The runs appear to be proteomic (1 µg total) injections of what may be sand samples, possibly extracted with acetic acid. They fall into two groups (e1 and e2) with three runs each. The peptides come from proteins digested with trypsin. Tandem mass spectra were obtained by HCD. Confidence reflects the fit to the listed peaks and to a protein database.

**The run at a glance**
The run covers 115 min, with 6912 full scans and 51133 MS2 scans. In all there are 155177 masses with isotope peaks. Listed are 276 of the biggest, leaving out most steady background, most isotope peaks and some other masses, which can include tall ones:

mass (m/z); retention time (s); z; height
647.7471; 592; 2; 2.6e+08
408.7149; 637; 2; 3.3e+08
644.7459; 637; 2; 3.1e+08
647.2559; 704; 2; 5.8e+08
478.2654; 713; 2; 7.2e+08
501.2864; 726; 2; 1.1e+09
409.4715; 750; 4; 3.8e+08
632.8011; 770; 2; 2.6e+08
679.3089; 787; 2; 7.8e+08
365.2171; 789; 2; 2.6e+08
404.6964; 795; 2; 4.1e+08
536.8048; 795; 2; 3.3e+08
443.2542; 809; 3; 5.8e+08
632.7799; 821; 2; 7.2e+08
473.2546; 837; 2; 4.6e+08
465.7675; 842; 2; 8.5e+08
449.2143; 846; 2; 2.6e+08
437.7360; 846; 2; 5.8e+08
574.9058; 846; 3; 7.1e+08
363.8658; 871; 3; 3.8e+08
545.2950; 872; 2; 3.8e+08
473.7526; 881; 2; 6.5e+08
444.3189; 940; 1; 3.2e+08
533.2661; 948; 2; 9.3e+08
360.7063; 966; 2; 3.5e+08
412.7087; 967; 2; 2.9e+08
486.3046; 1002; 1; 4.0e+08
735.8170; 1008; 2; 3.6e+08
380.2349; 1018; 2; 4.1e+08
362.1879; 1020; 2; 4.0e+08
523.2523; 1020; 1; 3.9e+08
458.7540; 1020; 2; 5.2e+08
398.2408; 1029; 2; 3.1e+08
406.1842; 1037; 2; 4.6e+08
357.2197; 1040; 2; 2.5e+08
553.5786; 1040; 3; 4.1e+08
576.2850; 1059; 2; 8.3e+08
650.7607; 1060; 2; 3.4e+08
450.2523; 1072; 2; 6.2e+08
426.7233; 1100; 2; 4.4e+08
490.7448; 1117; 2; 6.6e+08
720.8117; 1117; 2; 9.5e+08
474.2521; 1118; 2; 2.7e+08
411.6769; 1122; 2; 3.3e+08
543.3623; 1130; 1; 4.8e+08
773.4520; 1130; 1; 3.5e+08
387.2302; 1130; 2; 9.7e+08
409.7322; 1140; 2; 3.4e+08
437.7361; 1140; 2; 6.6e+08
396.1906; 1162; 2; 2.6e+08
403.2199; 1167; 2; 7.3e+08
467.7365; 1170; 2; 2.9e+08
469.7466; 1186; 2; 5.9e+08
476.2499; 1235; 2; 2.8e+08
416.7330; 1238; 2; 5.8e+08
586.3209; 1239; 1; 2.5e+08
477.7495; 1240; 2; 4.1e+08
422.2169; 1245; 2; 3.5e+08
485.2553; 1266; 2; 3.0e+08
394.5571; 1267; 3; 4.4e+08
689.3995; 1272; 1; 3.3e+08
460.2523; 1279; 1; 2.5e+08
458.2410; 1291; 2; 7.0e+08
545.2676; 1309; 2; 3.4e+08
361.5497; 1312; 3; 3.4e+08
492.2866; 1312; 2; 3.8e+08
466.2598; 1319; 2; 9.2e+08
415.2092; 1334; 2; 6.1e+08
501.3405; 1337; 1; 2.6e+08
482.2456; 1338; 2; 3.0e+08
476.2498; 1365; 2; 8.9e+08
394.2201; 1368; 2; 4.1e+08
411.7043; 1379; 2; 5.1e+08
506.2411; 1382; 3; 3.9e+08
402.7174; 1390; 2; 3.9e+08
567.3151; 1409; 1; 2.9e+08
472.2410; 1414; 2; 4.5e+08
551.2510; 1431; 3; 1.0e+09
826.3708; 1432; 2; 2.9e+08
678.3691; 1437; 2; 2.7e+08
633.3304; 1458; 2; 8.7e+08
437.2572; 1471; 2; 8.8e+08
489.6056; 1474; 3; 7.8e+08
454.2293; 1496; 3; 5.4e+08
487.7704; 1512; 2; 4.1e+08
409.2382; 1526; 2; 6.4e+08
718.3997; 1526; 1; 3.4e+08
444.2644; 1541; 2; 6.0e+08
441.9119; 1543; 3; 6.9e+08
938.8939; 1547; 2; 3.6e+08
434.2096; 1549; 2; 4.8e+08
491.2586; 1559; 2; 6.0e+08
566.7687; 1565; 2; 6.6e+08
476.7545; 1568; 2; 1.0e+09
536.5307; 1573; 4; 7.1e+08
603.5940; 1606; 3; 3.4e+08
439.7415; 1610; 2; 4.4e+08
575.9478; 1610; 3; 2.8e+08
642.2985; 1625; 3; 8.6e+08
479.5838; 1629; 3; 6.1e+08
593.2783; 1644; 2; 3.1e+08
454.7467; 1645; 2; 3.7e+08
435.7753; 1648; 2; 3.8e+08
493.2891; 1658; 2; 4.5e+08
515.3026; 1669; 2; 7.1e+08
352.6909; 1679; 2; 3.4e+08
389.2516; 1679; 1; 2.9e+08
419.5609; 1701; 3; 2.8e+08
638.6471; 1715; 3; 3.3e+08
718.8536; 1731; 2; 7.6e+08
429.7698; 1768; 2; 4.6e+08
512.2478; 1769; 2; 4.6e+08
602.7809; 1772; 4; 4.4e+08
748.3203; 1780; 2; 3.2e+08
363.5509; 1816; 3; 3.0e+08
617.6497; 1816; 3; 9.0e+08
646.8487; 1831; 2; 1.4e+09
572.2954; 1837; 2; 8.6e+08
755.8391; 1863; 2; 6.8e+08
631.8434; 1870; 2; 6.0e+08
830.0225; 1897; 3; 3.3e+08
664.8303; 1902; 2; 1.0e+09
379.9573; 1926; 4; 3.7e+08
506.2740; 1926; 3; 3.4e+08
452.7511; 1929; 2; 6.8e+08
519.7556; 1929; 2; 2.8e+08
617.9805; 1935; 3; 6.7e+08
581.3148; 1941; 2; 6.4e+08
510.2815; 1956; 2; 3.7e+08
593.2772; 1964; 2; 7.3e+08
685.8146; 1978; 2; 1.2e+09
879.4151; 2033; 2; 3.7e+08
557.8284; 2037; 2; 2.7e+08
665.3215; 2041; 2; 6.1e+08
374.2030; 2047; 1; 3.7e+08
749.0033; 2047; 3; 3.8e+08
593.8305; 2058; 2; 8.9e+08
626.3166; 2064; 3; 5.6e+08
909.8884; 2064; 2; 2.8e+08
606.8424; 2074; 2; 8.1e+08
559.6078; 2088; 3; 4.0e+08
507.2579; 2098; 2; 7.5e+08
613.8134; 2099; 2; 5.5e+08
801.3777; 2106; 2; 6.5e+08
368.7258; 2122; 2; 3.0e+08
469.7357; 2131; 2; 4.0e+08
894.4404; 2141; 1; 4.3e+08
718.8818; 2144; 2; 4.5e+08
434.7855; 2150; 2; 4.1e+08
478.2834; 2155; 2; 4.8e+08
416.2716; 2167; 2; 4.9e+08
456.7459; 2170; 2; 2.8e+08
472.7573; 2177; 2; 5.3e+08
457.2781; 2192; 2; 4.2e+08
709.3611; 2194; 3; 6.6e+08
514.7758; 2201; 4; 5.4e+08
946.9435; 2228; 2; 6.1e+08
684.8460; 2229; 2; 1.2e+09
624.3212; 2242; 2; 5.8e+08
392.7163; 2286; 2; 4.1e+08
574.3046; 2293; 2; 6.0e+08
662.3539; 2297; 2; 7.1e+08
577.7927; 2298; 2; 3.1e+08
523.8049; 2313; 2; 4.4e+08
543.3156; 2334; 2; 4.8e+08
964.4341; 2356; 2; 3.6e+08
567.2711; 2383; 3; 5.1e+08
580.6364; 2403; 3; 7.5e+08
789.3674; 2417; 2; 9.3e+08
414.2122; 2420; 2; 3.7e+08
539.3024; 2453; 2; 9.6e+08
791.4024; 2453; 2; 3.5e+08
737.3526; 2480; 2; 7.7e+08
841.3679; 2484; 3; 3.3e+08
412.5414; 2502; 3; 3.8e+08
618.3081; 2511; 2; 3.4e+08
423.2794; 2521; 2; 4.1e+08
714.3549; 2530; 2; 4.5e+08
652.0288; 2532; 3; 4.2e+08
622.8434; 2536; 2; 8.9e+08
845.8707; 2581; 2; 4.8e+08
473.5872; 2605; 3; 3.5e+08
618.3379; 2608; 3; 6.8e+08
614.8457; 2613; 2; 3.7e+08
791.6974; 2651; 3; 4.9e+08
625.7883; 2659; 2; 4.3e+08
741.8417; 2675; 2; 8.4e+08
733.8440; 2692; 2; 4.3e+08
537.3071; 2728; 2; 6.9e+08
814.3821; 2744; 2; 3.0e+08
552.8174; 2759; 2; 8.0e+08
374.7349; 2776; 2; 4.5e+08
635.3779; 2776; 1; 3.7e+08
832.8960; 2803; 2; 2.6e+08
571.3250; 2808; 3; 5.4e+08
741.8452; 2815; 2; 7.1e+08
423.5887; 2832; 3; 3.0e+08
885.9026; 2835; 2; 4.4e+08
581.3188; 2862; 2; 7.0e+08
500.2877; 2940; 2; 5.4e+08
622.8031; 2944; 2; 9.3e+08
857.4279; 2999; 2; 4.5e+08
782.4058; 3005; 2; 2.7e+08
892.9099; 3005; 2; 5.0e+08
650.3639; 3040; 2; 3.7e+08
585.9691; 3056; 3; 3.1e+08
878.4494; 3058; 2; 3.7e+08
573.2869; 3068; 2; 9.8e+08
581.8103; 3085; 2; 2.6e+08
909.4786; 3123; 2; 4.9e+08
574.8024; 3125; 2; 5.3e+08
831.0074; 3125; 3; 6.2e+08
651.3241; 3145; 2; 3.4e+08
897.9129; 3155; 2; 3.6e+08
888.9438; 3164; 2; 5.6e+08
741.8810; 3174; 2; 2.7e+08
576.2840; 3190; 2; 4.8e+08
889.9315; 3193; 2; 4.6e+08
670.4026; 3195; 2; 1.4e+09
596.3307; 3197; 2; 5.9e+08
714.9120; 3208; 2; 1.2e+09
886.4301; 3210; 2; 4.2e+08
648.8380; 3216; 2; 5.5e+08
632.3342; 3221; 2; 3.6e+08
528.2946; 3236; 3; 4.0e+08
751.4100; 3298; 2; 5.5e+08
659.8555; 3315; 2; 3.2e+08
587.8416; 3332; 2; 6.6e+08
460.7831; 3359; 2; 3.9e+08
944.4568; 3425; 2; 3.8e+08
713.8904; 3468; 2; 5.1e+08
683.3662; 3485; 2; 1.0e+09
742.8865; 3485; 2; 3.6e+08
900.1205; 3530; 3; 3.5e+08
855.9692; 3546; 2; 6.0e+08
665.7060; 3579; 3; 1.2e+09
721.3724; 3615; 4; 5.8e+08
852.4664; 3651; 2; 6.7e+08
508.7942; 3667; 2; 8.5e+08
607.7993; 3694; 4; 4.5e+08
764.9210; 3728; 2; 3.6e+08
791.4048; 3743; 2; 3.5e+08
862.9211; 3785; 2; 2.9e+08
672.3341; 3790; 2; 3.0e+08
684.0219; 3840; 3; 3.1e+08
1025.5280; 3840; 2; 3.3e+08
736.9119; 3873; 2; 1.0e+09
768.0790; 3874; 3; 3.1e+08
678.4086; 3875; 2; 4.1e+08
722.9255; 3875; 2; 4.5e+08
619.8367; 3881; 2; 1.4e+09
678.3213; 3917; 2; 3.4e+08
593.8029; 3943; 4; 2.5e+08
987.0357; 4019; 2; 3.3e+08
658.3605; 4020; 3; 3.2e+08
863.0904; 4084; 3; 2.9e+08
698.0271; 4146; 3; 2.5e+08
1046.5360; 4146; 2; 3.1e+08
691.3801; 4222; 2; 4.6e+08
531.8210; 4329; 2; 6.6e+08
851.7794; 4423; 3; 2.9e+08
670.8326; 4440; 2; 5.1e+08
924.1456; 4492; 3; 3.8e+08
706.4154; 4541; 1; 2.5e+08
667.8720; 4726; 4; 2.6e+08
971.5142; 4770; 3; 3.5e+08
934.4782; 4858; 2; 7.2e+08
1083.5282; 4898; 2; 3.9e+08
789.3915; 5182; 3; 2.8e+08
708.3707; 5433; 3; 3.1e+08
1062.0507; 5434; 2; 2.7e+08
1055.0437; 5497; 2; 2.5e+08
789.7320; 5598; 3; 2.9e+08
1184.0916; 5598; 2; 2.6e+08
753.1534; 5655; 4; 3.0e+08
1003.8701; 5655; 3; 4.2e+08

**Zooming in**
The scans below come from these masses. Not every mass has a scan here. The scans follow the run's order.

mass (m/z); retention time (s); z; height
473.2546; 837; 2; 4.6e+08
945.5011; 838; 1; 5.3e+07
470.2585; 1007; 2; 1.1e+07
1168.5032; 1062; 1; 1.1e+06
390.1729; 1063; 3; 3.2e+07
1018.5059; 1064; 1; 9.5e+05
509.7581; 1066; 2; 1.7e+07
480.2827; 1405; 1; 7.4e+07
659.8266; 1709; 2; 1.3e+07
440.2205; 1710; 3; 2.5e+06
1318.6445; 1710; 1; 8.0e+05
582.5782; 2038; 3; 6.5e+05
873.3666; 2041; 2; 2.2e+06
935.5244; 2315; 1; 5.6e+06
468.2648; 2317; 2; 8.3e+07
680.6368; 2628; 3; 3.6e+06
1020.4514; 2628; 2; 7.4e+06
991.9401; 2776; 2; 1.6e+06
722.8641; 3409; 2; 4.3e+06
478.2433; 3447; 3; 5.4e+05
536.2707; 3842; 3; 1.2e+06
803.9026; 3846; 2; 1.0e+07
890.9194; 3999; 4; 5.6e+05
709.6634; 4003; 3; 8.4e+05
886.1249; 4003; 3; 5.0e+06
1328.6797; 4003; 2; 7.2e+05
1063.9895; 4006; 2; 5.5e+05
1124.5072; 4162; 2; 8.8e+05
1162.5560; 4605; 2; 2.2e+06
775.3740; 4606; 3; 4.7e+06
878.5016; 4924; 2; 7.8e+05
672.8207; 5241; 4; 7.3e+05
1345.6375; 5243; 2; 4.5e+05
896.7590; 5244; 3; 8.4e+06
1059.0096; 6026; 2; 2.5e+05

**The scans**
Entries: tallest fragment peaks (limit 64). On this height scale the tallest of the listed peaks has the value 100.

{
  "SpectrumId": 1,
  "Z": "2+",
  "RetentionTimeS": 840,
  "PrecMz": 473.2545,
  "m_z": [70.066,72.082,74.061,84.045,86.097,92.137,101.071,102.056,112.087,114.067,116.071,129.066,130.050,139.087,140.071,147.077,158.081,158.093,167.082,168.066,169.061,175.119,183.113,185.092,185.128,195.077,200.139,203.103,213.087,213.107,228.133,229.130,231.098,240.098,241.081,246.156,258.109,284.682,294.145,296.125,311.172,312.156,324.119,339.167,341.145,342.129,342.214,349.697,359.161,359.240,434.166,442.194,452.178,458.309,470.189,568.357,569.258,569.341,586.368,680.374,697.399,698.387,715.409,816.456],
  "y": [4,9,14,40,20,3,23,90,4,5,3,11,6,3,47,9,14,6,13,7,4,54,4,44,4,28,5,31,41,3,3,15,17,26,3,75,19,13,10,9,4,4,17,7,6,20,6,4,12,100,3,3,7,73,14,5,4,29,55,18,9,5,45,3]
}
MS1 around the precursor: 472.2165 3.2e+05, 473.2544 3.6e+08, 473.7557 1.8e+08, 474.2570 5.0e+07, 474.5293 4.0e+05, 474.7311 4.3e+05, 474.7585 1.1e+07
Proposed sequence: ETEQVLAR 99%
Ions assigned:
- y1+, 175.119
- y2+, 246.156
- y3+, 359.240
- y4+, 458.309
- y5+, 586.368
- y6+, 715.409
- y7+, 816.456
- b2+, 231.098
- y1-NH3+, 158.093
- y2-NH3+, 229.130
- y3-NH3+, 342.214
- y5-NH3+, 569.341
- y6-H2O+, 697.399
- y6-NH3+, 698.387
- y6-NH3++, 349.697
- b2-H2O+, 213.087
- b3-H2O+, 342.129
- b4-H2O+, 470.189
- b5-H2O+, 569.258
- a1+, 102.056
- a2+, 203.103
- internal LA, 185.128
- internal QV-CO, 200.139
- internal QV, 228.133
- internal EQ-H2O, 240.098
- internal EQ, 258.109
- imm. V, 72.082
- imm. T, 74.061
- imm. E-H2O, 84.045
- imm. L/I, 86.097
- imm. Q, 101.071
- imm. R-NH3, 112.087

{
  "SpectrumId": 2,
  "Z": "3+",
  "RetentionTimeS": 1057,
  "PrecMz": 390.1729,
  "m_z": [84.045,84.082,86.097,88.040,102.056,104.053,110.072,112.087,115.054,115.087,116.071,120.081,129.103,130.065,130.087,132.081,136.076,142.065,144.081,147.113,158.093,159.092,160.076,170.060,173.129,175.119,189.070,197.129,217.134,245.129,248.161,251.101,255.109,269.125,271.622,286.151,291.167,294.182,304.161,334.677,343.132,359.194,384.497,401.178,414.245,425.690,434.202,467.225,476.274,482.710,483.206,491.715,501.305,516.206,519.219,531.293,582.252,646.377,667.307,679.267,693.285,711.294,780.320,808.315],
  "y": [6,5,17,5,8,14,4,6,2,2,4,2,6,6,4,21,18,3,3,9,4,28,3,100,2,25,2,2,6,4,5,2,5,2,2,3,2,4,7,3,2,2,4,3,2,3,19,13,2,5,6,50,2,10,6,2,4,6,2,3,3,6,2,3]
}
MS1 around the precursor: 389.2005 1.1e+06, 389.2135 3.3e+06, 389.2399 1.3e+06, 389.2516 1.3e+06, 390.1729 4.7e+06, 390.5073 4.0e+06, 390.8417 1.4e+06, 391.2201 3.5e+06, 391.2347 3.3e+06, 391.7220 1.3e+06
Proposed sequence: WDREDYER 99%
Ions assigned:
- y1+, 175.119
- y2+, 304.161
- y3+, 467.225
- y4+, 582.252
- y5+, 711.294
- y6++, 434.202
- y7++, 491.715
- y1-NH3+, 158.093
- y2-H2O+, 286.151
- y5-H2O+, 693.285
- y6-NH3++, 425.690
- y7-H2O++, 482.710
- y7-NH3++, 483.206
- b5-NH3++, 343.132
- p-NH3+++, 384.497
- internal DRE, 401.178
- internal DRED, 516.206
- imm. E-H2O, 84.045
- imm. D, 88.040
- imm. E, 102.056
- imm. R-NH3, 112.087
- imm. Y, 136.076
- imm. W, 159.092

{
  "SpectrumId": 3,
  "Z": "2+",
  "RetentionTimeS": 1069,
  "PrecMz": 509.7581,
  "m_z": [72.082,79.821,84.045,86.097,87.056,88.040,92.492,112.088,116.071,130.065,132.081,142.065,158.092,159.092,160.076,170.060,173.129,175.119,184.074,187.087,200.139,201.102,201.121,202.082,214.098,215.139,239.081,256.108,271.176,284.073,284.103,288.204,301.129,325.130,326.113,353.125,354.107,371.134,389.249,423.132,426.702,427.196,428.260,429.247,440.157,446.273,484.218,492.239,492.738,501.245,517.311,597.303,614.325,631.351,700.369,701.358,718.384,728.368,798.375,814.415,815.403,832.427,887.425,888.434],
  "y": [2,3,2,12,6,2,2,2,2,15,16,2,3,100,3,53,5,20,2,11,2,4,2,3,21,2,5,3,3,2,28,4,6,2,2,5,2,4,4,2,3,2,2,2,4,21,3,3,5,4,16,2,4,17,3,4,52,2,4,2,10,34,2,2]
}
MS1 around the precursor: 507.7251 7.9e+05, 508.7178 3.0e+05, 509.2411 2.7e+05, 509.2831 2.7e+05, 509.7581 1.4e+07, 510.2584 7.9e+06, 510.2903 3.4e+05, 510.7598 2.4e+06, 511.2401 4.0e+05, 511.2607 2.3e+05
Proposed sequence: WNSNAGTIR 99%
Ions assigned:
- y1+, 175.119
- y2+, 288.204
- y3+, 389.249
- y4+, 446.273
- y5+, 517.311
- y6+, 631.351
- y7+, 718.384
- y8+, 832.427
- b2+, 301.129
- y1-NH3+, 158.092
- y2-NH3+, 271.176
- y4-H2O+, 428.260
- y4-NH3+, 429.247
- y6-NH3+, 614.325
- y7-H2O+, 700.369
- y7-NH3+, 701.358
- y8-H2O+, 814.415
- y8-NH3+, 815.403
- b2-NH3+, 284.103
- b3-NH3+, 371.134
- p-NH3++, 501.245
- internal NS, 202.082
- internal TI, 215.139
- imm. L/I, 86.097
- imm. N, 87.056
- imm. R-NH3, 112.088
- imm. W, 159.092

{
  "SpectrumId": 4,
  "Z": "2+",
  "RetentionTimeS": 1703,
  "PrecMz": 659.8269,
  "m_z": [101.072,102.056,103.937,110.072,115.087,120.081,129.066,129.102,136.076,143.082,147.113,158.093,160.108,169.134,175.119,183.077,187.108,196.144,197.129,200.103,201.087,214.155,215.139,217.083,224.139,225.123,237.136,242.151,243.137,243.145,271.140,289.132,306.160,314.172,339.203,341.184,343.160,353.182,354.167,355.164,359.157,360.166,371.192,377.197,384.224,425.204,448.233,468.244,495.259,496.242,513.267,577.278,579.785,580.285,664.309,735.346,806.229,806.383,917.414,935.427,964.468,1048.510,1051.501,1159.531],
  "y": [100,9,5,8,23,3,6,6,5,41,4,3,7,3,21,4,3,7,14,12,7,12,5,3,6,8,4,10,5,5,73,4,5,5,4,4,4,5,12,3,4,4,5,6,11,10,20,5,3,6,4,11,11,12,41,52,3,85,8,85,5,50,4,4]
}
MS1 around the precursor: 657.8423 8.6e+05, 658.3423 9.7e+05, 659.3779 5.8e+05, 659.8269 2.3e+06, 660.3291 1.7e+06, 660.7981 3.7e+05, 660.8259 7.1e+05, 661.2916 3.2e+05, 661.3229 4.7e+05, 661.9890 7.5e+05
Proposed sequence: AAQLEAASEAAMR 99%
Ions assigned:
- y1+, 175.119
- y2+, 306.160
- y3+, 377.197
- y4+, 448.233
- y5+, 577.278
- y6+, 664.309
- y7+, 735.346
- y8+, 806.383
- y9+, 935.427
- y10+, 1048.510
- b2+, 143.082
- b3+, 271.140
- b4+, 384.224
- b5+, 513.267
- y1-NH3+, 158.093
- y2-NH3+, 289.132
- y3-NH3+, 360.166
- y9-H2O+, 917.414
- y11-H2O++, 579.785
- b5-H2O+, 495.259
- b5-NH3+, 496.242
- a2+, 115.087
- a3+, 243.145
- internal EA-H2O, 183.077
- internal AQ, 200.103
- internal EA, 201.087
- internal QL-CO, 214.155
- internal SE, 217.083
- internal QL, 242.151
- internal LEA, 314.172
- internal QLE-H2O, 353.182
- internal EAAS, 359.157
- internal QLE, 371.192
- imm. Q, 101.072
- imm. E, 102.056
- y11-H2O++ isotope, 580.285

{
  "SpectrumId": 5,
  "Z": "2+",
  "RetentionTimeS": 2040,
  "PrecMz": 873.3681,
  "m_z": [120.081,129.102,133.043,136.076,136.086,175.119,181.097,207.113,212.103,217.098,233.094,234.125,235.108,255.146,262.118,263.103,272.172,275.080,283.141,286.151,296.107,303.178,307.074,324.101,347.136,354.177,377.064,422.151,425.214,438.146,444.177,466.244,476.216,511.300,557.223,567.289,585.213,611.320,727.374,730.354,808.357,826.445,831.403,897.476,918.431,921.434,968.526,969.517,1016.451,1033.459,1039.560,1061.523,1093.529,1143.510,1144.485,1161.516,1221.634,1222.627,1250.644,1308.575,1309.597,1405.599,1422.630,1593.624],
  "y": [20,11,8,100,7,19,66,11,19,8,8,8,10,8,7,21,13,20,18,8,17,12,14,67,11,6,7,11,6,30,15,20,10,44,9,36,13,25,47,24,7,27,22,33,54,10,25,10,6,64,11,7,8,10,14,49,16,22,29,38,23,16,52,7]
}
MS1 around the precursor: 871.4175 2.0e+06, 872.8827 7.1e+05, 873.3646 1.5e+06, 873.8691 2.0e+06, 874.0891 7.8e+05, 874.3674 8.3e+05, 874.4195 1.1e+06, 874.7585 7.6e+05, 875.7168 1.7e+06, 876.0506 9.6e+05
Proposed sequence: YC[Carbamidomethyl]NFQDSTYTYQR 99%
Ions assigned:
- y1+, 175.119
- y2+, 303.178
- y3+, 466.244
- y4+, 567.289
- y5+, 730.354
- y6+, 831.403
- y7+, 918.431
- y8+, 1033.459
- y9+, 1161.516
- y10+, 1308.575
- y11+, 1422.630
- b2+, 324.101
- b3+, 438.146
- b4+, 585.213
- y2-NH3+, 286.151
- y9-H2O+, 1143.510
- y9-NH3+, 1144.485
- y11-NH3+, 1405.599
- a2+, 296.107
- internal NF-CO, 234.125
- internal NF, 262.118
- internal C[Carbamidomethyl]N, 275.080
- internal C[Carbamidomethyl]NF, 422.151
- imm. F, 120.081
- imm. C(cam), 133.043
- imm. Y, 136.076

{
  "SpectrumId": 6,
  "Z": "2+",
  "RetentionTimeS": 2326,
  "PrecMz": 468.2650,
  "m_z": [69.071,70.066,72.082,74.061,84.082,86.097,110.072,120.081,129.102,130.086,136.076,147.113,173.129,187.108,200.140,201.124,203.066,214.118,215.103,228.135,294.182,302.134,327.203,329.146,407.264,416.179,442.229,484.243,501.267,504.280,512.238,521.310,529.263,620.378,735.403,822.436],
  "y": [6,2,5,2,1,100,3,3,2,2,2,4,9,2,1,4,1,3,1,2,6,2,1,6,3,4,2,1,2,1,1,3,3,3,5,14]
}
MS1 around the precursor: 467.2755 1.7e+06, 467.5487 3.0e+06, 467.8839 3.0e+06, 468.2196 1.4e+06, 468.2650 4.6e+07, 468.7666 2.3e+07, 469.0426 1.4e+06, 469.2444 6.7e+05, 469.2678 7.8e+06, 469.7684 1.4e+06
Proposed sequence: ISDVNLFK 99%
Ions assigned:
- y1+, 147.113
- y2+, 294.182
- y3+, 407.264
- y4+, 521.310
- y5+, 620.378
- y6+, 735.403
- y7+, 822.436
- b2+, 201.124
- b5+, 529.263
- y1-H2O+, 129.102
- y1-NH3+, 130.086
- y4-NH3+, 504.280
- b5-NH3+, 512.238
- a2+, 173.129
- a5+, 501.267
- internal DV-CO, 187.108
- internal NL-CO, 200.140
- internal SD, 203.066
- internal VN, 214.118
- internal DV, 215.103
- internal NL, 228.135
- internal SDV, 302.134
- internal VNL, 327.203
- internal DVN, 329.146
- internal SDVN, 416.179
- internal DVNL, 442.229
- imm. V, 72.082
- imm. K-NH3, 84.082
- imm. L/I, 86.097
- imm. F, 120.081

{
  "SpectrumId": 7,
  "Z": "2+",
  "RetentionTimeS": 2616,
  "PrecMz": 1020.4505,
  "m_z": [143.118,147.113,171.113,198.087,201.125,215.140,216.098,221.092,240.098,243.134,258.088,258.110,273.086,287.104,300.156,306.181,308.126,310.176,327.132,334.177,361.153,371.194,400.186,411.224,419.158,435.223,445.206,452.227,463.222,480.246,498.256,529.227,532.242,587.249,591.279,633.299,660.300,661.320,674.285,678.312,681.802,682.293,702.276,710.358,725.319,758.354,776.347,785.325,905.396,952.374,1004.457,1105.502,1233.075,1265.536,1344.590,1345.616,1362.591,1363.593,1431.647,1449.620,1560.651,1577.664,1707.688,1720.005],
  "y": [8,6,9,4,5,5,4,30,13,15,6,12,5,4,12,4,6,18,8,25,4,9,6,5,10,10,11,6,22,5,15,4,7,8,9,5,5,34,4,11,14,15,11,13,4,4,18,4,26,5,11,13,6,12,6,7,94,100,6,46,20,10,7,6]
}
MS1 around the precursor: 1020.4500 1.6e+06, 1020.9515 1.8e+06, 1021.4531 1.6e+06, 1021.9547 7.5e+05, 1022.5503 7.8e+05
Proposed sequence: YGLEQSPC[Carbamidomethyl]TVEDYSTYK 99%
Ions assigned:
- y1+, 147.113
- y2+, 310.176
- y3+, 411.224
- y4+, 498.256
- y5+, 661.320
- y6+, 776.347
- y7+, 905.396
- y8+, 1004.457
- y9+, 1105.502
- y10+, 1265.536
- y11+, 1362.591
- y11++, 681.802
- y12+, 1449.620
- y12++, 725.319
- b2+, 221.092
- b3+, 334.177
- b4+, 463.222
- b5+, 591.279
- b6+, 678.312
- y4-H2O+, 480.246
- y11-H2O+, 1344.590
- y13-NH3+, 1560.651
- b4-H2O+, 445.206
- b6-H2O+, 660.300
- a3+, 306.181
- a4+, 435.223
- internal GL-CO, 143.118
- internal GL, 171.113
- internal QS-H2O, 198.087
- internal TV, 201.125
- internal LE-CO, 215.140
- internal QS, 216.098
- internal EQ-H2O, 240.098
- internal LE, 243.134
- internal EQ, 258.110
- internal GLE, 300.156
- internal C[Carbamidomethyl]TV, 361.153
- internal LEQ, 371.194
- internal PC[Carbamidomethyl]TVE, 587.249
- internal PC[Carbamidomethyl]TVED, 702.276
- y11+ isotope, 1363.593

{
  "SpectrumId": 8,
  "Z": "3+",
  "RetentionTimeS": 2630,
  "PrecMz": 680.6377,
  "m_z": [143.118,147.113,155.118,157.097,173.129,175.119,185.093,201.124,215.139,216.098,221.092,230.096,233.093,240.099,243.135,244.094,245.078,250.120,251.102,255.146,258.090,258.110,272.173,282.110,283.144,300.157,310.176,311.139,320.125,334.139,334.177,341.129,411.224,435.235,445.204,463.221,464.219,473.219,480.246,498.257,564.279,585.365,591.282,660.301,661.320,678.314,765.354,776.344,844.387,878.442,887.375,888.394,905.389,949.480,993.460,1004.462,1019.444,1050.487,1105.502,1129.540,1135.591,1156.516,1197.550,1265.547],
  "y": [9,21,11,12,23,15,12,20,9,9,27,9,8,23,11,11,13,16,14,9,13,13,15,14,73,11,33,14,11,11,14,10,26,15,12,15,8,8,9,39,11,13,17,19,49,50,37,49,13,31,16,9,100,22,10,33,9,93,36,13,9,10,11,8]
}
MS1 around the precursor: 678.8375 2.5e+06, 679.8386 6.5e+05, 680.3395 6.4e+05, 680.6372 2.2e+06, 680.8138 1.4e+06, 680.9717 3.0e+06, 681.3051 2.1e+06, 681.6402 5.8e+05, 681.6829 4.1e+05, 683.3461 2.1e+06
Same neutral mass as scan 7, at another charge and at about the same time. The peaks in common include that scan's y3+, y4+, y5+, y6+, y7+, y8+, y9+ and y10+.
Proposed sequence: YGLEQSPC[Carbamidomethyl]TVEDYSTYK 99%
Ions assigned:
- y1+, 147.113
- y2+, 310.176
- y3+, 411.224
- y4+, 498.257
- y5+, 661.320
- y6+, 776.344
- y7+, 905.389
- y8+, 1004.462
- y9+, 1105.502
- y10+, 1265.547
- b2+, 221.092
- b3+, 334.177
- b4+, 463.221
- b5+, 591.282
- b6+, 678.314
- y4-H2O+, 480.246
- y7-H2O+, 887.375
- b4-H2O+, 445.204
- b6-H2O+, 660.301
- internal SP-CO, 157.097
- internal TV-CO, 173.129
- internal SP, 185.093
- internal TV, 201.124
- internal LE-CO, 215.139
- internal QS, 216.098
- internal PC[Carbamidomethyl]-CO, 230.096
- internal YS-H2O, 233.093
- internal EQ-H2O, 240.099
- internal LE, 243.135
- internal ED, 245.078
- internal YS, 251.102
- internal PC[Carbamidomethyl], 258.090
- internal EQ, 258.110
- internal GLE, 300.157
Another precursor seems to contribute: YFGDLSNEYPR [z=2] - y1+ 175.119, y2+ 272.173, b2+ 311.139, y3+ 435.235, y4+ 564.279, y6+ 765.354, y7+ 878.442, y8+ 993.460, y9+ 1050.487, y10+ 1197.550

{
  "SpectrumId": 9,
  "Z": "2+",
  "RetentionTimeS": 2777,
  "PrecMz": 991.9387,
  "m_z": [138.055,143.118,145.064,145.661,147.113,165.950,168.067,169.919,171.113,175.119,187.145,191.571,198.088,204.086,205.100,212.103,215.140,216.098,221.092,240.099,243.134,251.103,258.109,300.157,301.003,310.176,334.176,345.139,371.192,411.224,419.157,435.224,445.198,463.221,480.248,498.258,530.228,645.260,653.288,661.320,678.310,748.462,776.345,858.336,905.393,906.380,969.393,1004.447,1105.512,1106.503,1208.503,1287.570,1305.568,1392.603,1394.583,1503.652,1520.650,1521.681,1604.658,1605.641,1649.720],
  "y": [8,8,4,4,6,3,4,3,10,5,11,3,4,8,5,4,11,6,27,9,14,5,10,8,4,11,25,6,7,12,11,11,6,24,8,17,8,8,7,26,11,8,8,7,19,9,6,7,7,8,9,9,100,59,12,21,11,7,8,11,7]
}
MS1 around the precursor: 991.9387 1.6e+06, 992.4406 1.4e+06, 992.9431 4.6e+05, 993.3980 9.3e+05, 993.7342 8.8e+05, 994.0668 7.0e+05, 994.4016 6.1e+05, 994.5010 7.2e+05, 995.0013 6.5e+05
Relative to scan 7, this peptide measures about 57.02 Da lighter. Recurring here: scan 7's y1+, y2+, y3+, y4+, y5+, y6+, y7+ and y9+. Shifted by that mass, divided by the ion's charge: that scan's y10+ to 1208.503, y11+ to 1305.568, y11++ to 653.288, y12+ to 1392.603.
Proposed sequence: YGLEQSPCTVEDYSTYK 99%
Ions assigned:
- y1+, 147.113
- y2+, 310.176
- y3+, 411.224
- y4+, 498.258
- y5+, 661.320
- y6+, 776.345
- y7+, 905.393
- y9+, 1105.512
- y10+, 1208.503
- y11+, 1305.568
- y11++, 653.288
- y12+, 1392.603
- y13+, 1520.650
- b2+, 221.092
- b3+, 334.176
- b4+, 463.221
- b6+, 678.310
- y4-H2O+, 480.248
- y11-H2O+, 1287.570
- a4+, 435.224
- internal GL-CO, 143.118
- internal GL, 171.113
- internal QS-H2O, 198.088
- internal LE-CO, 215.140
- internal QS, 216.098
- internal EQ-H2O, 240.099
- internal LE, 243.134
- internal YS, 251.103
- internal EQ, 258.109
- internal GLE, 300.157
- internal EQS, 345.139
- internal LEQ, 371.192
- internal PCTVE, 530.228
- internal PCTVED, 645.260

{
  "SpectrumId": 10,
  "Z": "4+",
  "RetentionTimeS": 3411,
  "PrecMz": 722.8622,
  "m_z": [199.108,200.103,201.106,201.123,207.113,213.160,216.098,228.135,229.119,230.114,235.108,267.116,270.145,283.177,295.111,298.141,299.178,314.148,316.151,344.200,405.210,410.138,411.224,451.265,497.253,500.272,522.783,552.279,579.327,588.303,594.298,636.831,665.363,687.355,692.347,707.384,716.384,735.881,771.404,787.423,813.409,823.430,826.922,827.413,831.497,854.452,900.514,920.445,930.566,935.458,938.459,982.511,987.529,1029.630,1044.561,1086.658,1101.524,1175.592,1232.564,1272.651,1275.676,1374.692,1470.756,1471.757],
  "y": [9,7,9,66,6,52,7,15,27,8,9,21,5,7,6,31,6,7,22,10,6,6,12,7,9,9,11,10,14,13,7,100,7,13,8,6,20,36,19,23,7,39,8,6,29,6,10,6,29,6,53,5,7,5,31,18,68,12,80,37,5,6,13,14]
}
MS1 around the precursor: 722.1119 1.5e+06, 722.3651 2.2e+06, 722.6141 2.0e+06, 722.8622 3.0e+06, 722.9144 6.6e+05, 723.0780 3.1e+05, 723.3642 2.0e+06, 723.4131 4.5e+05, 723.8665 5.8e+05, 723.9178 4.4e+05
Proposed sequence: DLSLAQNASTNTQAPTPMGSLAHQIYR as its M+3 isotope 45%; else DLSLAQNASTN[Deamidated]TQAPTPMGSLAHQIYR as its M+2 isotope 35%; else DLSLAQNASTNTQ[Deamidated]APTPMGSLAHQIYR as its M+2 isotope 10%; else DLSLAQN[Deamidated]ASTNTQAPTPMGSLAHQIYR as its M+2 isotope 5%
Deamidation and a 13C precursor both add about 1 Da.
Ions assigned for the first candidate:
- y3+, 451.265
- y4+, 579.327
- y5+, 716.384
- y6+, 787.423
- y7+, 900.514
- y8+, 987.529
- y9+, 1044.561
- y9++, 522.783
- y10+, 1175.592
- y10++, 588.303
- y11+, 1272.651
- y11++, 636.831
- y12++, 687.355
- y13+, 1470.756
- y13++, 735.881
- y14++, 771.404
- b2+, 229.119
- b3+, 316.151
- b5+, 500.272
- b8+, 813.409
- y15-NH3++, 826.922
- b3-H2O+, 298.141
- b4-H2O+, 411.224
- a2+, 201.123
- internal PT, 199.108
- internal AQ, 200.103
- internal TN, 216.098
- internal TQ, 230.114
- internal APT, 270.145
- internal AQN, 314.148
- y13+ isotope, 1471.757

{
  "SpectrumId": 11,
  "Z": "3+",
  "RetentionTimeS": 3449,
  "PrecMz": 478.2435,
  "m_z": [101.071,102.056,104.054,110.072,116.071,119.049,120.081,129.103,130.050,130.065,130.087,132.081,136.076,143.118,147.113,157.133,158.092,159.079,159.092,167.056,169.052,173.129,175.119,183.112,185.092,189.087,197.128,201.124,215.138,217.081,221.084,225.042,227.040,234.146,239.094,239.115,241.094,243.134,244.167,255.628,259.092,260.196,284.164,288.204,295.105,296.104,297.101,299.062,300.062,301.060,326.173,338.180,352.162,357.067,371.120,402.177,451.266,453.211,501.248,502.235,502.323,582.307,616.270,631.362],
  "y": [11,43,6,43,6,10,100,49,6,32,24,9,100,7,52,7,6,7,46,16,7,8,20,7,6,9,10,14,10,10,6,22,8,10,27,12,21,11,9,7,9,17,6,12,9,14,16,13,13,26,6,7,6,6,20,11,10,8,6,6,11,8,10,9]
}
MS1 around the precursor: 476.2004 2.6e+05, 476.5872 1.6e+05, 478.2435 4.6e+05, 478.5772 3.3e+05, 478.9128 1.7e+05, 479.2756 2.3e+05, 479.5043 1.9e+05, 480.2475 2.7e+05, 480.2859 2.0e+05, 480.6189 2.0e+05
Proposed sequence: YTHVDWEELLK 99%
Ions assigned:
- y1+, 147.113
- y2+, 260.196
- y4+, 502.323
- y5+, 631.362
- b3+, 402.177
- b4+, 501.248
- b5+, 616.270
- y1-H2O+, 129.103
- y1-NH3+, 130.087
- internal THV, 338.180
- internal HVD, 352.162
- internal THVD, 453.211
- imm. E, 102.056
- imm. H, 110.072
- imm. Y, 136.076
- imm. W, 159.092

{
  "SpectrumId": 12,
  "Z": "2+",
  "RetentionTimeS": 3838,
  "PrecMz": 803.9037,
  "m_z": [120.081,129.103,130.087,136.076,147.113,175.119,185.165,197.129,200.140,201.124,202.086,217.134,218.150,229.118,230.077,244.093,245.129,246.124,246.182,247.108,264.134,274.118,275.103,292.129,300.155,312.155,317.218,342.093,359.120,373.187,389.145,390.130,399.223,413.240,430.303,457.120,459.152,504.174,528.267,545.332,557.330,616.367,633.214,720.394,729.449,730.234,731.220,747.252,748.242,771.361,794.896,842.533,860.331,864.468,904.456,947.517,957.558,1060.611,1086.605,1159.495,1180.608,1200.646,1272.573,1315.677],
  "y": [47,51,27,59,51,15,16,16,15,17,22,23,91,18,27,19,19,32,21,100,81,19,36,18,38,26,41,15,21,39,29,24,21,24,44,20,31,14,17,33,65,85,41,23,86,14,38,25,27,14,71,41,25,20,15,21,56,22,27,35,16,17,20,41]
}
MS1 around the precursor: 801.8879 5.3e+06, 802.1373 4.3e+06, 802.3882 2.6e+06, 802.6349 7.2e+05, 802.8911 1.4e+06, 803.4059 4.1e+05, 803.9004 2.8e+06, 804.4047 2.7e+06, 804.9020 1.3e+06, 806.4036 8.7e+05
Proposed sequence: QYDNEDIIADLVAK 99%
Ions assigned:
- y1+, 147.113
- y2+, 218.150
- y3+, 317.218
- y4+, 430.303
- y5+, 545.332
- y6+, 616.367
- y7+, 729.449
- y8+, 842.533
- y9+, 957.558
- y10+, 1086.605
- y11+, 1200.646
- y12+, 1315.677
- b2+, 292.129
- y1-H2O+, 129.103
- y1-NH3+, 130.087
- y2-H2O+, 200.140
- y2-NH3+, 201.124
- b2-H2O+, 274.118
- b2-NH3+, 275.103
- b3-H2O+, 389.145
- b3-NH3+, 390.130
- b4-NH3+, 504.174
- b5-NH3+, 633.214
- b6-H2O+, 747.252
- b6-NH3+, 748.242
- b10-H2O+, 1159.495
- b11-H2O+, 1272.573
- a2+, 264.134
- p-H2O++, 794.896
- internal DI, 229.118
- internal DN, 230.077
- internal NE, 244.093
- internal IAD, 300.155
- internal DNE, 359.120
- internal ADLV, 399.223
- internal DIIA, 413.240
- imm. Y, 136.076

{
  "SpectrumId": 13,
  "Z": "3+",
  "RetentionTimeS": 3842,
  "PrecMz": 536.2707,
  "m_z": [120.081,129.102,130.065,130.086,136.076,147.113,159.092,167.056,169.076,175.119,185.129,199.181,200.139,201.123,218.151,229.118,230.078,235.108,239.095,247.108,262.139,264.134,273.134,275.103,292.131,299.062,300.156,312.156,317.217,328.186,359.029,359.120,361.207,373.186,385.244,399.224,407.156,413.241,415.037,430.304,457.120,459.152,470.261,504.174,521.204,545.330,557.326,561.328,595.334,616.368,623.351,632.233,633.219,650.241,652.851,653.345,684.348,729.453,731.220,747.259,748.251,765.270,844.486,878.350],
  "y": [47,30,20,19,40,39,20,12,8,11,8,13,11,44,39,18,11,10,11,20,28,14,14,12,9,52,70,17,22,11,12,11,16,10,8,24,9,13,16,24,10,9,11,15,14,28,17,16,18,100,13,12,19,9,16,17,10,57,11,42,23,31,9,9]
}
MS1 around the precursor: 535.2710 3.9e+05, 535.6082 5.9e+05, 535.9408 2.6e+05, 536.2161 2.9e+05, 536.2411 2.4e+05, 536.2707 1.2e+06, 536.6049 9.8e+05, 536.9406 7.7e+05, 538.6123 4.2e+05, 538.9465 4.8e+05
Same neutral mass as scan 12, at another charge and at about the same time. The peaks in common include scan 12's b2+, y1+, y2+, y3+, y4+, y5+, y6+ and y7+.
Proposed sequence: QYDNEDIIADLVAK 99%
Ions assigned:
- y1+, 147.113
- y2+, 218.151
- y3+, 317.217
- y4+, 430.304
- y5+, 545.330
- y6+, 616.368
- y7+, 729.453
- b2+, 292.131
- b3+, 407.156
- b4+, 521.204
- b5+, 650.241
- b6+, 765.270
- b7+, 878.350
- y1-H2O+, 129.102
- y1-NH3+, 130.086
- y2-H2O+, 200.139
- y2-NH3+, 201.123
- b2-NH3+, 275.103
- b4-NH3+, 504.174
- b5-H2O+, 632.233
- b5-NH3+, 633.219
- b6-H2O+, 747.259
- a2+, 264.134
- internal IA, 185.129
- internal DI, 229.118
- internal DN, 230.078
- internal IAD, 300.156
- internal DLV, 328.186
- internal DNE, 359.120
- internal ADLV, 399.224
- internal DIIA, 413.241
- imm. Y, 136.076

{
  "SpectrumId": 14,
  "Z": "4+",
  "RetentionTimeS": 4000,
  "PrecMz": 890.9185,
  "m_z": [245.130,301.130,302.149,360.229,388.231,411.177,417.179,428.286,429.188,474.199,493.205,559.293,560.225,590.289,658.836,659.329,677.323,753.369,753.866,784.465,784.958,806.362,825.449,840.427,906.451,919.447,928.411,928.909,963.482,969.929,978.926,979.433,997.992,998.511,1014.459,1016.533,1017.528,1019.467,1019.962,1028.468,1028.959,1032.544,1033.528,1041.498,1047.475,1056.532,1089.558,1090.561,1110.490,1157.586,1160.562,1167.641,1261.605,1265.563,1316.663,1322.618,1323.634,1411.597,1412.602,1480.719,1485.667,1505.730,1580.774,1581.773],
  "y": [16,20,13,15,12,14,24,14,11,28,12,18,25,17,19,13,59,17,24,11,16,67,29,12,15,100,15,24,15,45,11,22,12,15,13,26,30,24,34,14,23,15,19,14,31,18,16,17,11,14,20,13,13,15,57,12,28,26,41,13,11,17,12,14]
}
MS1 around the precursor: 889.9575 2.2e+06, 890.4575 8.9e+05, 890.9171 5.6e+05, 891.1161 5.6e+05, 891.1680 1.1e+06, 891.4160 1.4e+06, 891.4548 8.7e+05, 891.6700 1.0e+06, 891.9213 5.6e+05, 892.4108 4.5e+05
Proposed sequence: HYQMPLNSDIHFDQETVPFGDGILESSDNVR 90%
Ions assigned:
- y3+, 388.231
- y5+, 590.289
- y6+, 677.323
- y7+, 806.362
- y8+, 919.447
- y9+, 1032.544
- y10+, 1089.558
- y12+, 1261.605
- y14+, 1505.730
- y14++, 753.369
- b2+, 301.130
- b3+, 429.188
- b4+, 560.225
- b15++, 928.411
- b16++, 978.926
- b17++, 1028.468
- b3-H2O+, 411.177
- b16-H2O++, 969.929
- b17-H2O++, 1019.467
- b17-NH3++, 1019.962
- internal PFG, 302.149
- internal PFGD, 417.179
- internal PFGDG, 474.199
- y14++ isotope, 753.866
- b15++ isotope, 928.909
- b16++ isotope, 979.433
- y10+ isotope, 1090.561

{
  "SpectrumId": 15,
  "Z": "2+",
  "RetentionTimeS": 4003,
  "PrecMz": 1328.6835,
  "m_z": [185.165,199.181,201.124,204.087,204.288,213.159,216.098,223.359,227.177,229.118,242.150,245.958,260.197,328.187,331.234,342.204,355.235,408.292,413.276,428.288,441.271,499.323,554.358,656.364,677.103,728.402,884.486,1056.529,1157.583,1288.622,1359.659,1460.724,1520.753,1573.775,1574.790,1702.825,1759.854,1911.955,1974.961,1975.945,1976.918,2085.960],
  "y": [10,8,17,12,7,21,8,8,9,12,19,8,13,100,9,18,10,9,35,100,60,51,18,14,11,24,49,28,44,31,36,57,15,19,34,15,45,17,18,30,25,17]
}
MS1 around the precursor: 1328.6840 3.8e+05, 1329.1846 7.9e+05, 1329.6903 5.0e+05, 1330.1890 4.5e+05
Proposed sequence: IVDILQSQGEITAMTGDGVNDAPALK 99%
Ions assigned:
- y2+, 260.197
- y3+, 331.234
- y4+, 428.288
- y5+, 499.323
- y7+, 728.402
- y9+, 884.486
- y11+, 1056.529
- y12+, 1157.583
- y13+, 1288.622
- y14+, 1359.659
- y15+, 1460.724
- y16+, 1573.775
- y17+, 1702.825
- y18+, 1759.854
- y20+, 1974.961
- b2+, 213.159
- b3+, 328.187
- b4+, 441.271
- b5+, 554.358
- y21-NH3+, 2085.960
- b19-NH3+, 1911.955
- a2+, 185.165
- a4+, 413.276
- internal IL-CO, 199.181
- internal DI-CO, 201.124
- internal QS, 216.098
- internal IL, 227.177
- internal DI, 229.118
- internal LQ, 242.150
- internal DIL, 342.204
- internal ILQ, 355.235
- y16+ isotope, 1574.790

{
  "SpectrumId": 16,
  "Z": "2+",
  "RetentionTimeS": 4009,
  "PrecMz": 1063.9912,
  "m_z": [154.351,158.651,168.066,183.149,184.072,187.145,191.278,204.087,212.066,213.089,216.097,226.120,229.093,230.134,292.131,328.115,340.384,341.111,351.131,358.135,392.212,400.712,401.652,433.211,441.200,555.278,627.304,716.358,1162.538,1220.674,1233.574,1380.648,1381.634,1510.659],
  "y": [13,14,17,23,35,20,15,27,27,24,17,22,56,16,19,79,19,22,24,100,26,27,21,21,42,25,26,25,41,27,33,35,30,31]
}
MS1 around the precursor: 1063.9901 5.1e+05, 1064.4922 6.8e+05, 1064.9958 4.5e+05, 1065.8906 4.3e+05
Proposed sequence: NNEFLEFATFSGNTYGTSK 90%
Ions assigned:
- y4+, 392.212
- y5+, 555.278
- y11+, 1162.538
- y12+, 1233.574
- y13+, 1380.648
- b2+, 229.093
- b3+, 358.135
- b2-NH3+, 212.066
- b3-NH3+, 341.111
- internal FSG, 292.131

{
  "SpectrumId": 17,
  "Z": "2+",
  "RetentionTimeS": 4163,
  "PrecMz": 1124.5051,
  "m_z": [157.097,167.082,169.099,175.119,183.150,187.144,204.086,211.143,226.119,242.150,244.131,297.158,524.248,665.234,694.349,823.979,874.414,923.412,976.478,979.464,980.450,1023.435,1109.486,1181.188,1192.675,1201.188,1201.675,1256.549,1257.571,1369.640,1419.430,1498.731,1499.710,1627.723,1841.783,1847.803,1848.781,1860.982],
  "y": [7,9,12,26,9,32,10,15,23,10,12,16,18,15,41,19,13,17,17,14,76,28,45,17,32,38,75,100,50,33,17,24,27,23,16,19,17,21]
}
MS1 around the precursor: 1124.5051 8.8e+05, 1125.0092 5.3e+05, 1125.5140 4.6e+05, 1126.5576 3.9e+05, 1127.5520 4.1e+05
Proposed sequence: TIGEGYEEIFEGGGDAVFSDR 99%
Ions assigned:
- y1+, 175.119
- y4+, 524.248
- y6+, 694.349
- y9+, 923.412
- y10+, 980.450
- y11+, 1109.486
- y12+, 1256.549
- y13+, 1369.640
- y15+, 1627.723
- y17+, 1847.803
- a2+, 187.144

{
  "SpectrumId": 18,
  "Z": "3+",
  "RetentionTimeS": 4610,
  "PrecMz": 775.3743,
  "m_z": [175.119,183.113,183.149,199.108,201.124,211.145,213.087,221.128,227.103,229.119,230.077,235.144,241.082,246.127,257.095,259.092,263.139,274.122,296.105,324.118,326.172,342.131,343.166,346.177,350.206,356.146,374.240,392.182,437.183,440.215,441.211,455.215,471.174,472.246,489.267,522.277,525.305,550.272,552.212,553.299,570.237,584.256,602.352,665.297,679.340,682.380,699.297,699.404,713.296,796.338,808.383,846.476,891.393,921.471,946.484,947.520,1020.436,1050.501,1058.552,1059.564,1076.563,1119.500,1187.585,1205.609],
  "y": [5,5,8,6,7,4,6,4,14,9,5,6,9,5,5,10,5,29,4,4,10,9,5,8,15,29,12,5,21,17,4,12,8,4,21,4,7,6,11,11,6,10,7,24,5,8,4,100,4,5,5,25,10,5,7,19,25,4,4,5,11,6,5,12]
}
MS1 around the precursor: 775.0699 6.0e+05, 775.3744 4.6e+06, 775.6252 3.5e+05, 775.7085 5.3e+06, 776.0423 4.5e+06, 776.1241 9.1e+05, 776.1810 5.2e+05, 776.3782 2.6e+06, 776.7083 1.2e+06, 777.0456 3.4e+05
Proposed sequence: LC[Carbamidomethyl]YLDPEEVEETFPIDNLK 99%
Ions assigned:
- y3+, 374.240
- y4+, 489.267
- y5+, 602.352
- y6+, 699.404
- y6++, 350.206
- y7+, 846.476
- y8+, 947.520
- y9+, 1076.563
- y10+, 1205.609
- b2+, 274.122
- b3+, 437.183
- b4+, 550.272
- b5+, 665.297
- b7+, 891.393
- b8+, 1020.436
- b9+, 1119.500
- y6-NH3+, 682.380
- y9-H2O+, 1058.552
- y10-H2O+, 1187.585
- a2+, 246.127
- a4+, 522.277
- internal PI-CO, 183.149
- internal PE-CO, 199.108
- internal LD-CO, 201.124
- internal PI, 211.145
- internal DP, 213.087
- internal PE, 227.103
- internal LD, 229.119
- internal DN, 230.077
- internal EE-H2O, 241.082
- internal EE, 259.092
- internal DPE-H2O, 324.118
- internal LDP, 326.172
- internal DPE, 342.131
- internal TFP, 346.177
- internal PEE, 356.146
- internal YLD, 392.182
- internal PIDN, 440.215
- internal LDPE, 455.215
- internal DPEE, 471.174
- internal C[Carbamidomethyl]YLD, 552.212
- internal PIDNL, 553.299
- internal PEEVE, 584.256
- internal PEEVEE, 713.296
- y9-H2O+ isotope, 1059.564

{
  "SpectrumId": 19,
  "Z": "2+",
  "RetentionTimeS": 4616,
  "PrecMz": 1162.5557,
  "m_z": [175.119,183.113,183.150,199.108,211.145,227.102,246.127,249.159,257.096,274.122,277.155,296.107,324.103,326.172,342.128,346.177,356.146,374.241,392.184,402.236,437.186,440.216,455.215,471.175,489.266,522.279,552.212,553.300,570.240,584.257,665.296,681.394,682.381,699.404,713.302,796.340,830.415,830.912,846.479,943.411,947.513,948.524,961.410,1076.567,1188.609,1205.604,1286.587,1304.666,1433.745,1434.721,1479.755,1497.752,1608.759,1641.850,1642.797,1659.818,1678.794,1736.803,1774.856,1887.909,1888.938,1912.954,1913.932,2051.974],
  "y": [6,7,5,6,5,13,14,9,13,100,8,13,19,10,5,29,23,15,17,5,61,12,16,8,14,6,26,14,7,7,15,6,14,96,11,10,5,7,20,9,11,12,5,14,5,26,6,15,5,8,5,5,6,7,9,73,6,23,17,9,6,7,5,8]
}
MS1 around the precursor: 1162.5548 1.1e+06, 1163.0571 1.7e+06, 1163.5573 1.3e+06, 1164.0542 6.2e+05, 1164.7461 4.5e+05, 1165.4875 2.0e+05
The same neutral mass as scan 18, at another charge and at about the same time. Recurring here: scan 18's b5+, y3+, y4+, y6+, y7+, y8+, y9+ and y10+.
Proposed sequence: LC[Carbamidomethyl]YLDPEEVEETFPIDNLK 99%
Ions assigned:
- y3+, 374.241
- y4+, 489.266
- y6+, 699.404
- y7+, 846.479
- y8+, 947.513
- y9+, 1076.567
- y10+, 1205.604
- y11+, 1304.666
- y12+, 1433.745
- y14+, 1659.818
- y14++, 830.415
- y15+, 1774.856
- y16+, 1887.909
- b2+, 274.122
- b3+, 437.186
- b5+, 665.296
- y6-H2O+, 681.394
- y6-NH3+, 682.381
- y14-NH3+, 1642.797
- a2+, 246.127
- internal PI-CO, 183.150
- internal PE-CO, 199.108
- internal PI, 211.145
- internal PE, 227.102
- internal YL-CO, 249.159
- internal YL, 277.155
- internal C[Carbamidomethyl]Y-CO, 296.107
- internal C[Carbamidomethyl]Y, 324.103
- internal LDP, 326.172
- internal DPE, 342.128
- internal TFP, 346.177
- internal PEE, 356.146
- internal YLD, 392.184
- internal PIDN, 440.216
- internal LDPE, 455.215
- internal DPEE, 471.175
- internal C[Carbamidomethyl]YLD, 552.212
- internal PIDNL, 553.300
- internal PEEVE, 584.257
- internal PEEVEE, 713.302
- y14++ isotope, 830.912
- y8+ isotope, 948.524

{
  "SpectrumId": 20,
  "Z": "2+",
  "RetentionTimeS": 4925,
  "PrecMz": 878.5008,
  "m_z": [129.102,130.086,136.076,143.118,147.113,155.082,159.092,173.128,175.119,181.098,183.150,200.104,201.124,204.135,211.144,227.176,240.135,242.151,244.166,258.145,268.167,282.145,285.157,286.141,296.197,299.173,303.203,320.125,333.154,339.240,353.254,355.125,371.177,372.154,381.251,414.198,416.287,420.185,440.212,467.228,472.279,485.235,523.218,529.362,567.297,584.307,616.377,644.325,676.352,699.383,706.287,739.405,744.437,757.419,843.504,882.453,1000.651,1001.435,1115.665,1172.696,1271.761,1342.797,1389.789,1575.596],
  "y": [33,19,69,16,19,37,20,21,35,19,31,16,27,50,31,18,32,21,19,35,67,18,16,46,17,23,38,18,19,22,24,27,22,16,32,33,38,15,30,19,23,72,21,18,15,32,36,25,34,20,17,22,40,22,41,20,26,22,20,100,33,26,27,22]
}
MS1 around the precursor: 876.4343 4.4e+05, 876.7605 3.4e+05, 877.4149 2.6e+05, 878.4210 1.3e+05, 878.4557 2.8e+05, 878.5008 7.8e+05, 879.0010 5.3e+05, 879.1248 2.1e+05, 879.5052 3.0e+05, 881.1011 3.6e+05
Proposed sequence: N[Deamidated]GIQAVGDGLTSLIIVGK 95%
Ions assigned:
- y1+, 147.113
- y2+, 204.135
- y3+, 303.203
- y4+, 416.287
- y5+, 529.362
- y10+, 1000.651
- y11+, 1115.665
- y12+, 1172.696
- y13+, 1271.761
- y14+, 1342.797
- b3+, 286.141
- b4+, 414.198
- b5+, 485.235
- b6+, 584.307
- y1-H2O+, 129.102
- y1-NH3+, 130.086
- b5-H2O+, 467.228
- a3+, 258.145
- internal GIQ, 299.173

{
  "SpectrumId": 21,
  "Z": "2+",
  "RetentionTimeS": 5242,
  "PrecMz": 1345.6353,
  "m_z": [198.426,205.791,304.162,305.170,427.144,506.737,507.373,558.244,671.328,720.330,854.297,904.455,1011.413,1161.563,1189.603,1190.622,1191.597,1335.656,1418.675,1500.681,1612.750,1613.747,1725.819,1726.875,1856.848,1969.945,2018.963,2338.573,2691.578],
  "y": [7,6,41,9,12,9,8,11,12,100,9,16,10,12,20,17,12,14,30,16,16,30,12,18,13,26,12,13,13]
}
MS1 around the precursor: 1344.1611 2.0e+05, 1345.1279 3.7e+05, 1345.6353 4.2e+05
Proposed sequence: EAEDLLEYLGHGGDWVAIPFGDER as its M+2 isotope 90%
Ions assigned:
- y2+, 304.162
- y6+, 720.330
- y8+, 904.455
- y10+, 1189.603
- y13+, 1418.675
- y15+, 1612.750
- y16+, 1725.819
- b5+, 558.244
- b6+, 671.328
- b4-H2O+, 427.144
- y15+ isotope, 1613.747

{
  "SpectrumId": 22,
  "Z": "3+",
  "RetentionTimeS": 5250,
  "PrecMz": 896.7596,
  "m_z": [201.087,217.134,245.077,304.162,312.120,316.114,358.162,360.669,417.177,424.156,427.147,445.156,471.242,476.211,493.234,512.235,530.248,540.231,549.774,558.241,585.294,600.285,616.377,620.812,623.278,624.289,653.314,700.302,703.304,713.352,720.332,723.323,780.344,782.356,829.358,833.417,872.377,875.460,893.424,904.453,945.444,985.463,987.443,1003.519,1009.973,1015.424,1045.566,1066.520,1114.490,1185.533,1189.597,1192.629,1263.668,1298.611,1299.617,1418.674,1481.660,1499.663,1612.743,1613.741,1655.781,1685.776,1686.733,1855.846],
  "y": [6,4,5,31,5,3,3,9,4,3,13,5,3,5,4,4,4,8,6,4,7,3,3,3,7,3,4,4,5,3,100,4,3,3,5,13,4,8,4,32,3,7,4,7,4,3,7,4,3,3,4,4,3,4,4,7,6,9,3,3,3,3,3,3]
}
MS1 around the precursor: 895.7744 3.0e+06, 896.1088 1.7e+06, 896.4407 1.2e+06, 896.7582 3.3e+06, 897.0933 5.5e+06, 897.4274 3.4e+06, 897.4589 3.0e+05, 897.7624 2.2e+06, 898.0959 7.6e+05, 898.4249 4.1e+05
Proposed sequence: EAEDLLEYLGHGGDWVAIPFGDER 99%
Ions assigned:
- y2+, 304.162
- y4+, 476.211
- y5+, 623.278
- y6+, 720.332
- y6++, 360.669
- y7+, 833.417
- y8+, 904.453
- y9+, 1003.519
- y10+, 1189.597
- y13+, 1418.674
- y15+, 1612.743
- b2+, 201.087
- b4+, 445.156
- b5+, 558.241
- b14+, 1499.663
- b17+, 1855.846
- y6-NH3+, 703.304
- b3-H2O+, 312.120
- b4-H2O+, 427.147
- b5-H2O+, 540.231
- b6-H2O+, 653.314
- b7-H2O+, 782.356
- b14-H2O+, 1481.660
- a5+, 530.248
- internal ED, 245.077
- internal AED, 316.114
- internal EDL, 358.162
- internal PFGD, 417.177
- internal EDLL, 471.242
- y15+ isotope, 1613.741

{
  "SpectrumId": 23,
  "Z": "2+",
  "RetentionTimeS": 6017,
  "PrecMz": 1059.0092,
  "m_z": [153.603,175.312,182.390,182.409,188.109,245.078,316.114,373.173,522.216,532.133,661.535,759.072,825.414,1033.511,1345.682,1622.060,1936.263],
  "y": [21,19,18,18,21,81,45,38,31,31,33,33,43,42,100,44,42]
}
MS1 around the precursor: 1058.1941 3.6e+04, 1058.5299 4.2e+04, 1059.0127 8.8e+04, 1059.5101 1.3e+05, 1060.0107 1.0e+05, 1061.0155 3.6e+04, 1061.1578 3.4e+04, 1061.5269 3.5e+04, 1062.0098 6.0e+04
Proposed sequence: DEIDEAVAQLSEWLQQDK 60%
Ions assigned:
- y8+, 1033.511
- y11+, 1345.682
- b2+, 245.078
- y3-NH3+, 373.173
- internal DEA, 316.114

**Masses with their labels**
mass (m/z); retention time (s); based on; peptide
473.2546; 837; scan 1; ETEQVLAR
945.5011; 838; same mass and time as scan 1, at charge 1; ETEQVLAR
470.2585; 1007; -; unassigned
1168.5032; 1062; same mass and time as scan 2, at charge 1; WDREDYER
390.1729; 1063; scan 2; WDREDYER
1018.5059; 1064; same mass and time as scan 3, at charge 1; WNSNAGTIR
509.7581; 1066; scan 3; WNSNAGTIR
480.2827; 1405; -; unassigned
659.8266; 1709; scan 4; AAQLEAASEAAMR
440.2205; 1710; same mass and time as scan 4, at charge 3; AAQLEAASEAAMR
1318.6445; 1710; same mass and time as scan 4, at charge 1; AAQLEAASEAAMR
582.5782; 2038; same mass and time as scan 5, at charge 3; YC[Carbamidomethyl]NFQDSTYTYQR
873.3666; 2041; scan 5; YC[Carbamidomethyl]NFQDSTYTYQR
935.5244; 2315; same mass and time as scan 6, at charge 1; ISDVNLFK
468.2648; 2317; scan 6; ISDVNLFK
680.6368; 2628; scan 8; YGLEQSPC[Carbamidomethyl]TVEDYSTYK
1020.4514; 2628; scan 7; YGLEQSPC[Carbamidomethyl]TVEDYSTYK
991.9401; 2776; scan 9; YGLEQSPCTVEDYSTYK
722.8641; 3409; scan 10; DLSLAQNASTNTQAPTPMGSLAHQIYR as its M+3 isotope (uncertain)
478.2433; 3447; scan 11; YTHVDWEELLK
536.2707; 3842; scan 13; QYDNEDIIADLVAK
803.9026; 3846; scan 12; QYDNEDIIADLVAK
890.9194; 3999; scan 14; HYQMPLNSDIHFDQETVPFGDGILESSDNVR
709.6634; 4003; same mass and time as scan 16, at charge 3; NNEFLEFATFSGNTYGTSK
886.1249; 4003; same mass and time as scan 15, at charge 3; IVDILQSQGEITAMTGDGVNDAPALK
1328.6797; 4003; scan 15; IVDILQSQGEITAMTGDGVNDAPALK
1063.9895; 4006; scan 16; NNEFLEFATFSGNTYGTSK
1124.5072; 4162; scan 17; TIGEGYEEIFEGGGDAVFSDR
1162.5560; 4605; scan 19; LC[Carbamidomethyl]YLDPEEVEETFPIDNLK
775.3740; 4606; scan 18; LC[Carbamidomethyl]YLDPEEVEETFPIDNLK
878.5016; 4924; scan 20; N[Deamidated]GIQAVGDGLTSLIIVGK
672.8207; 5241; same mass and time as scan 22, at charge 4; EAEDLLEYLGHGGDWVAIPFGDER
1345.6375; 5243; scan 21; EAEDLLEYLGHGGDWVAIPFGDER as its M+2 isotope
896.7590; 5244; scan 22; EAEDLLEYLGHGGDWVAIPFGDER
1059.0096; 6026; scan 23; DEIDEAVAQLSEWLQQDK (uncertain)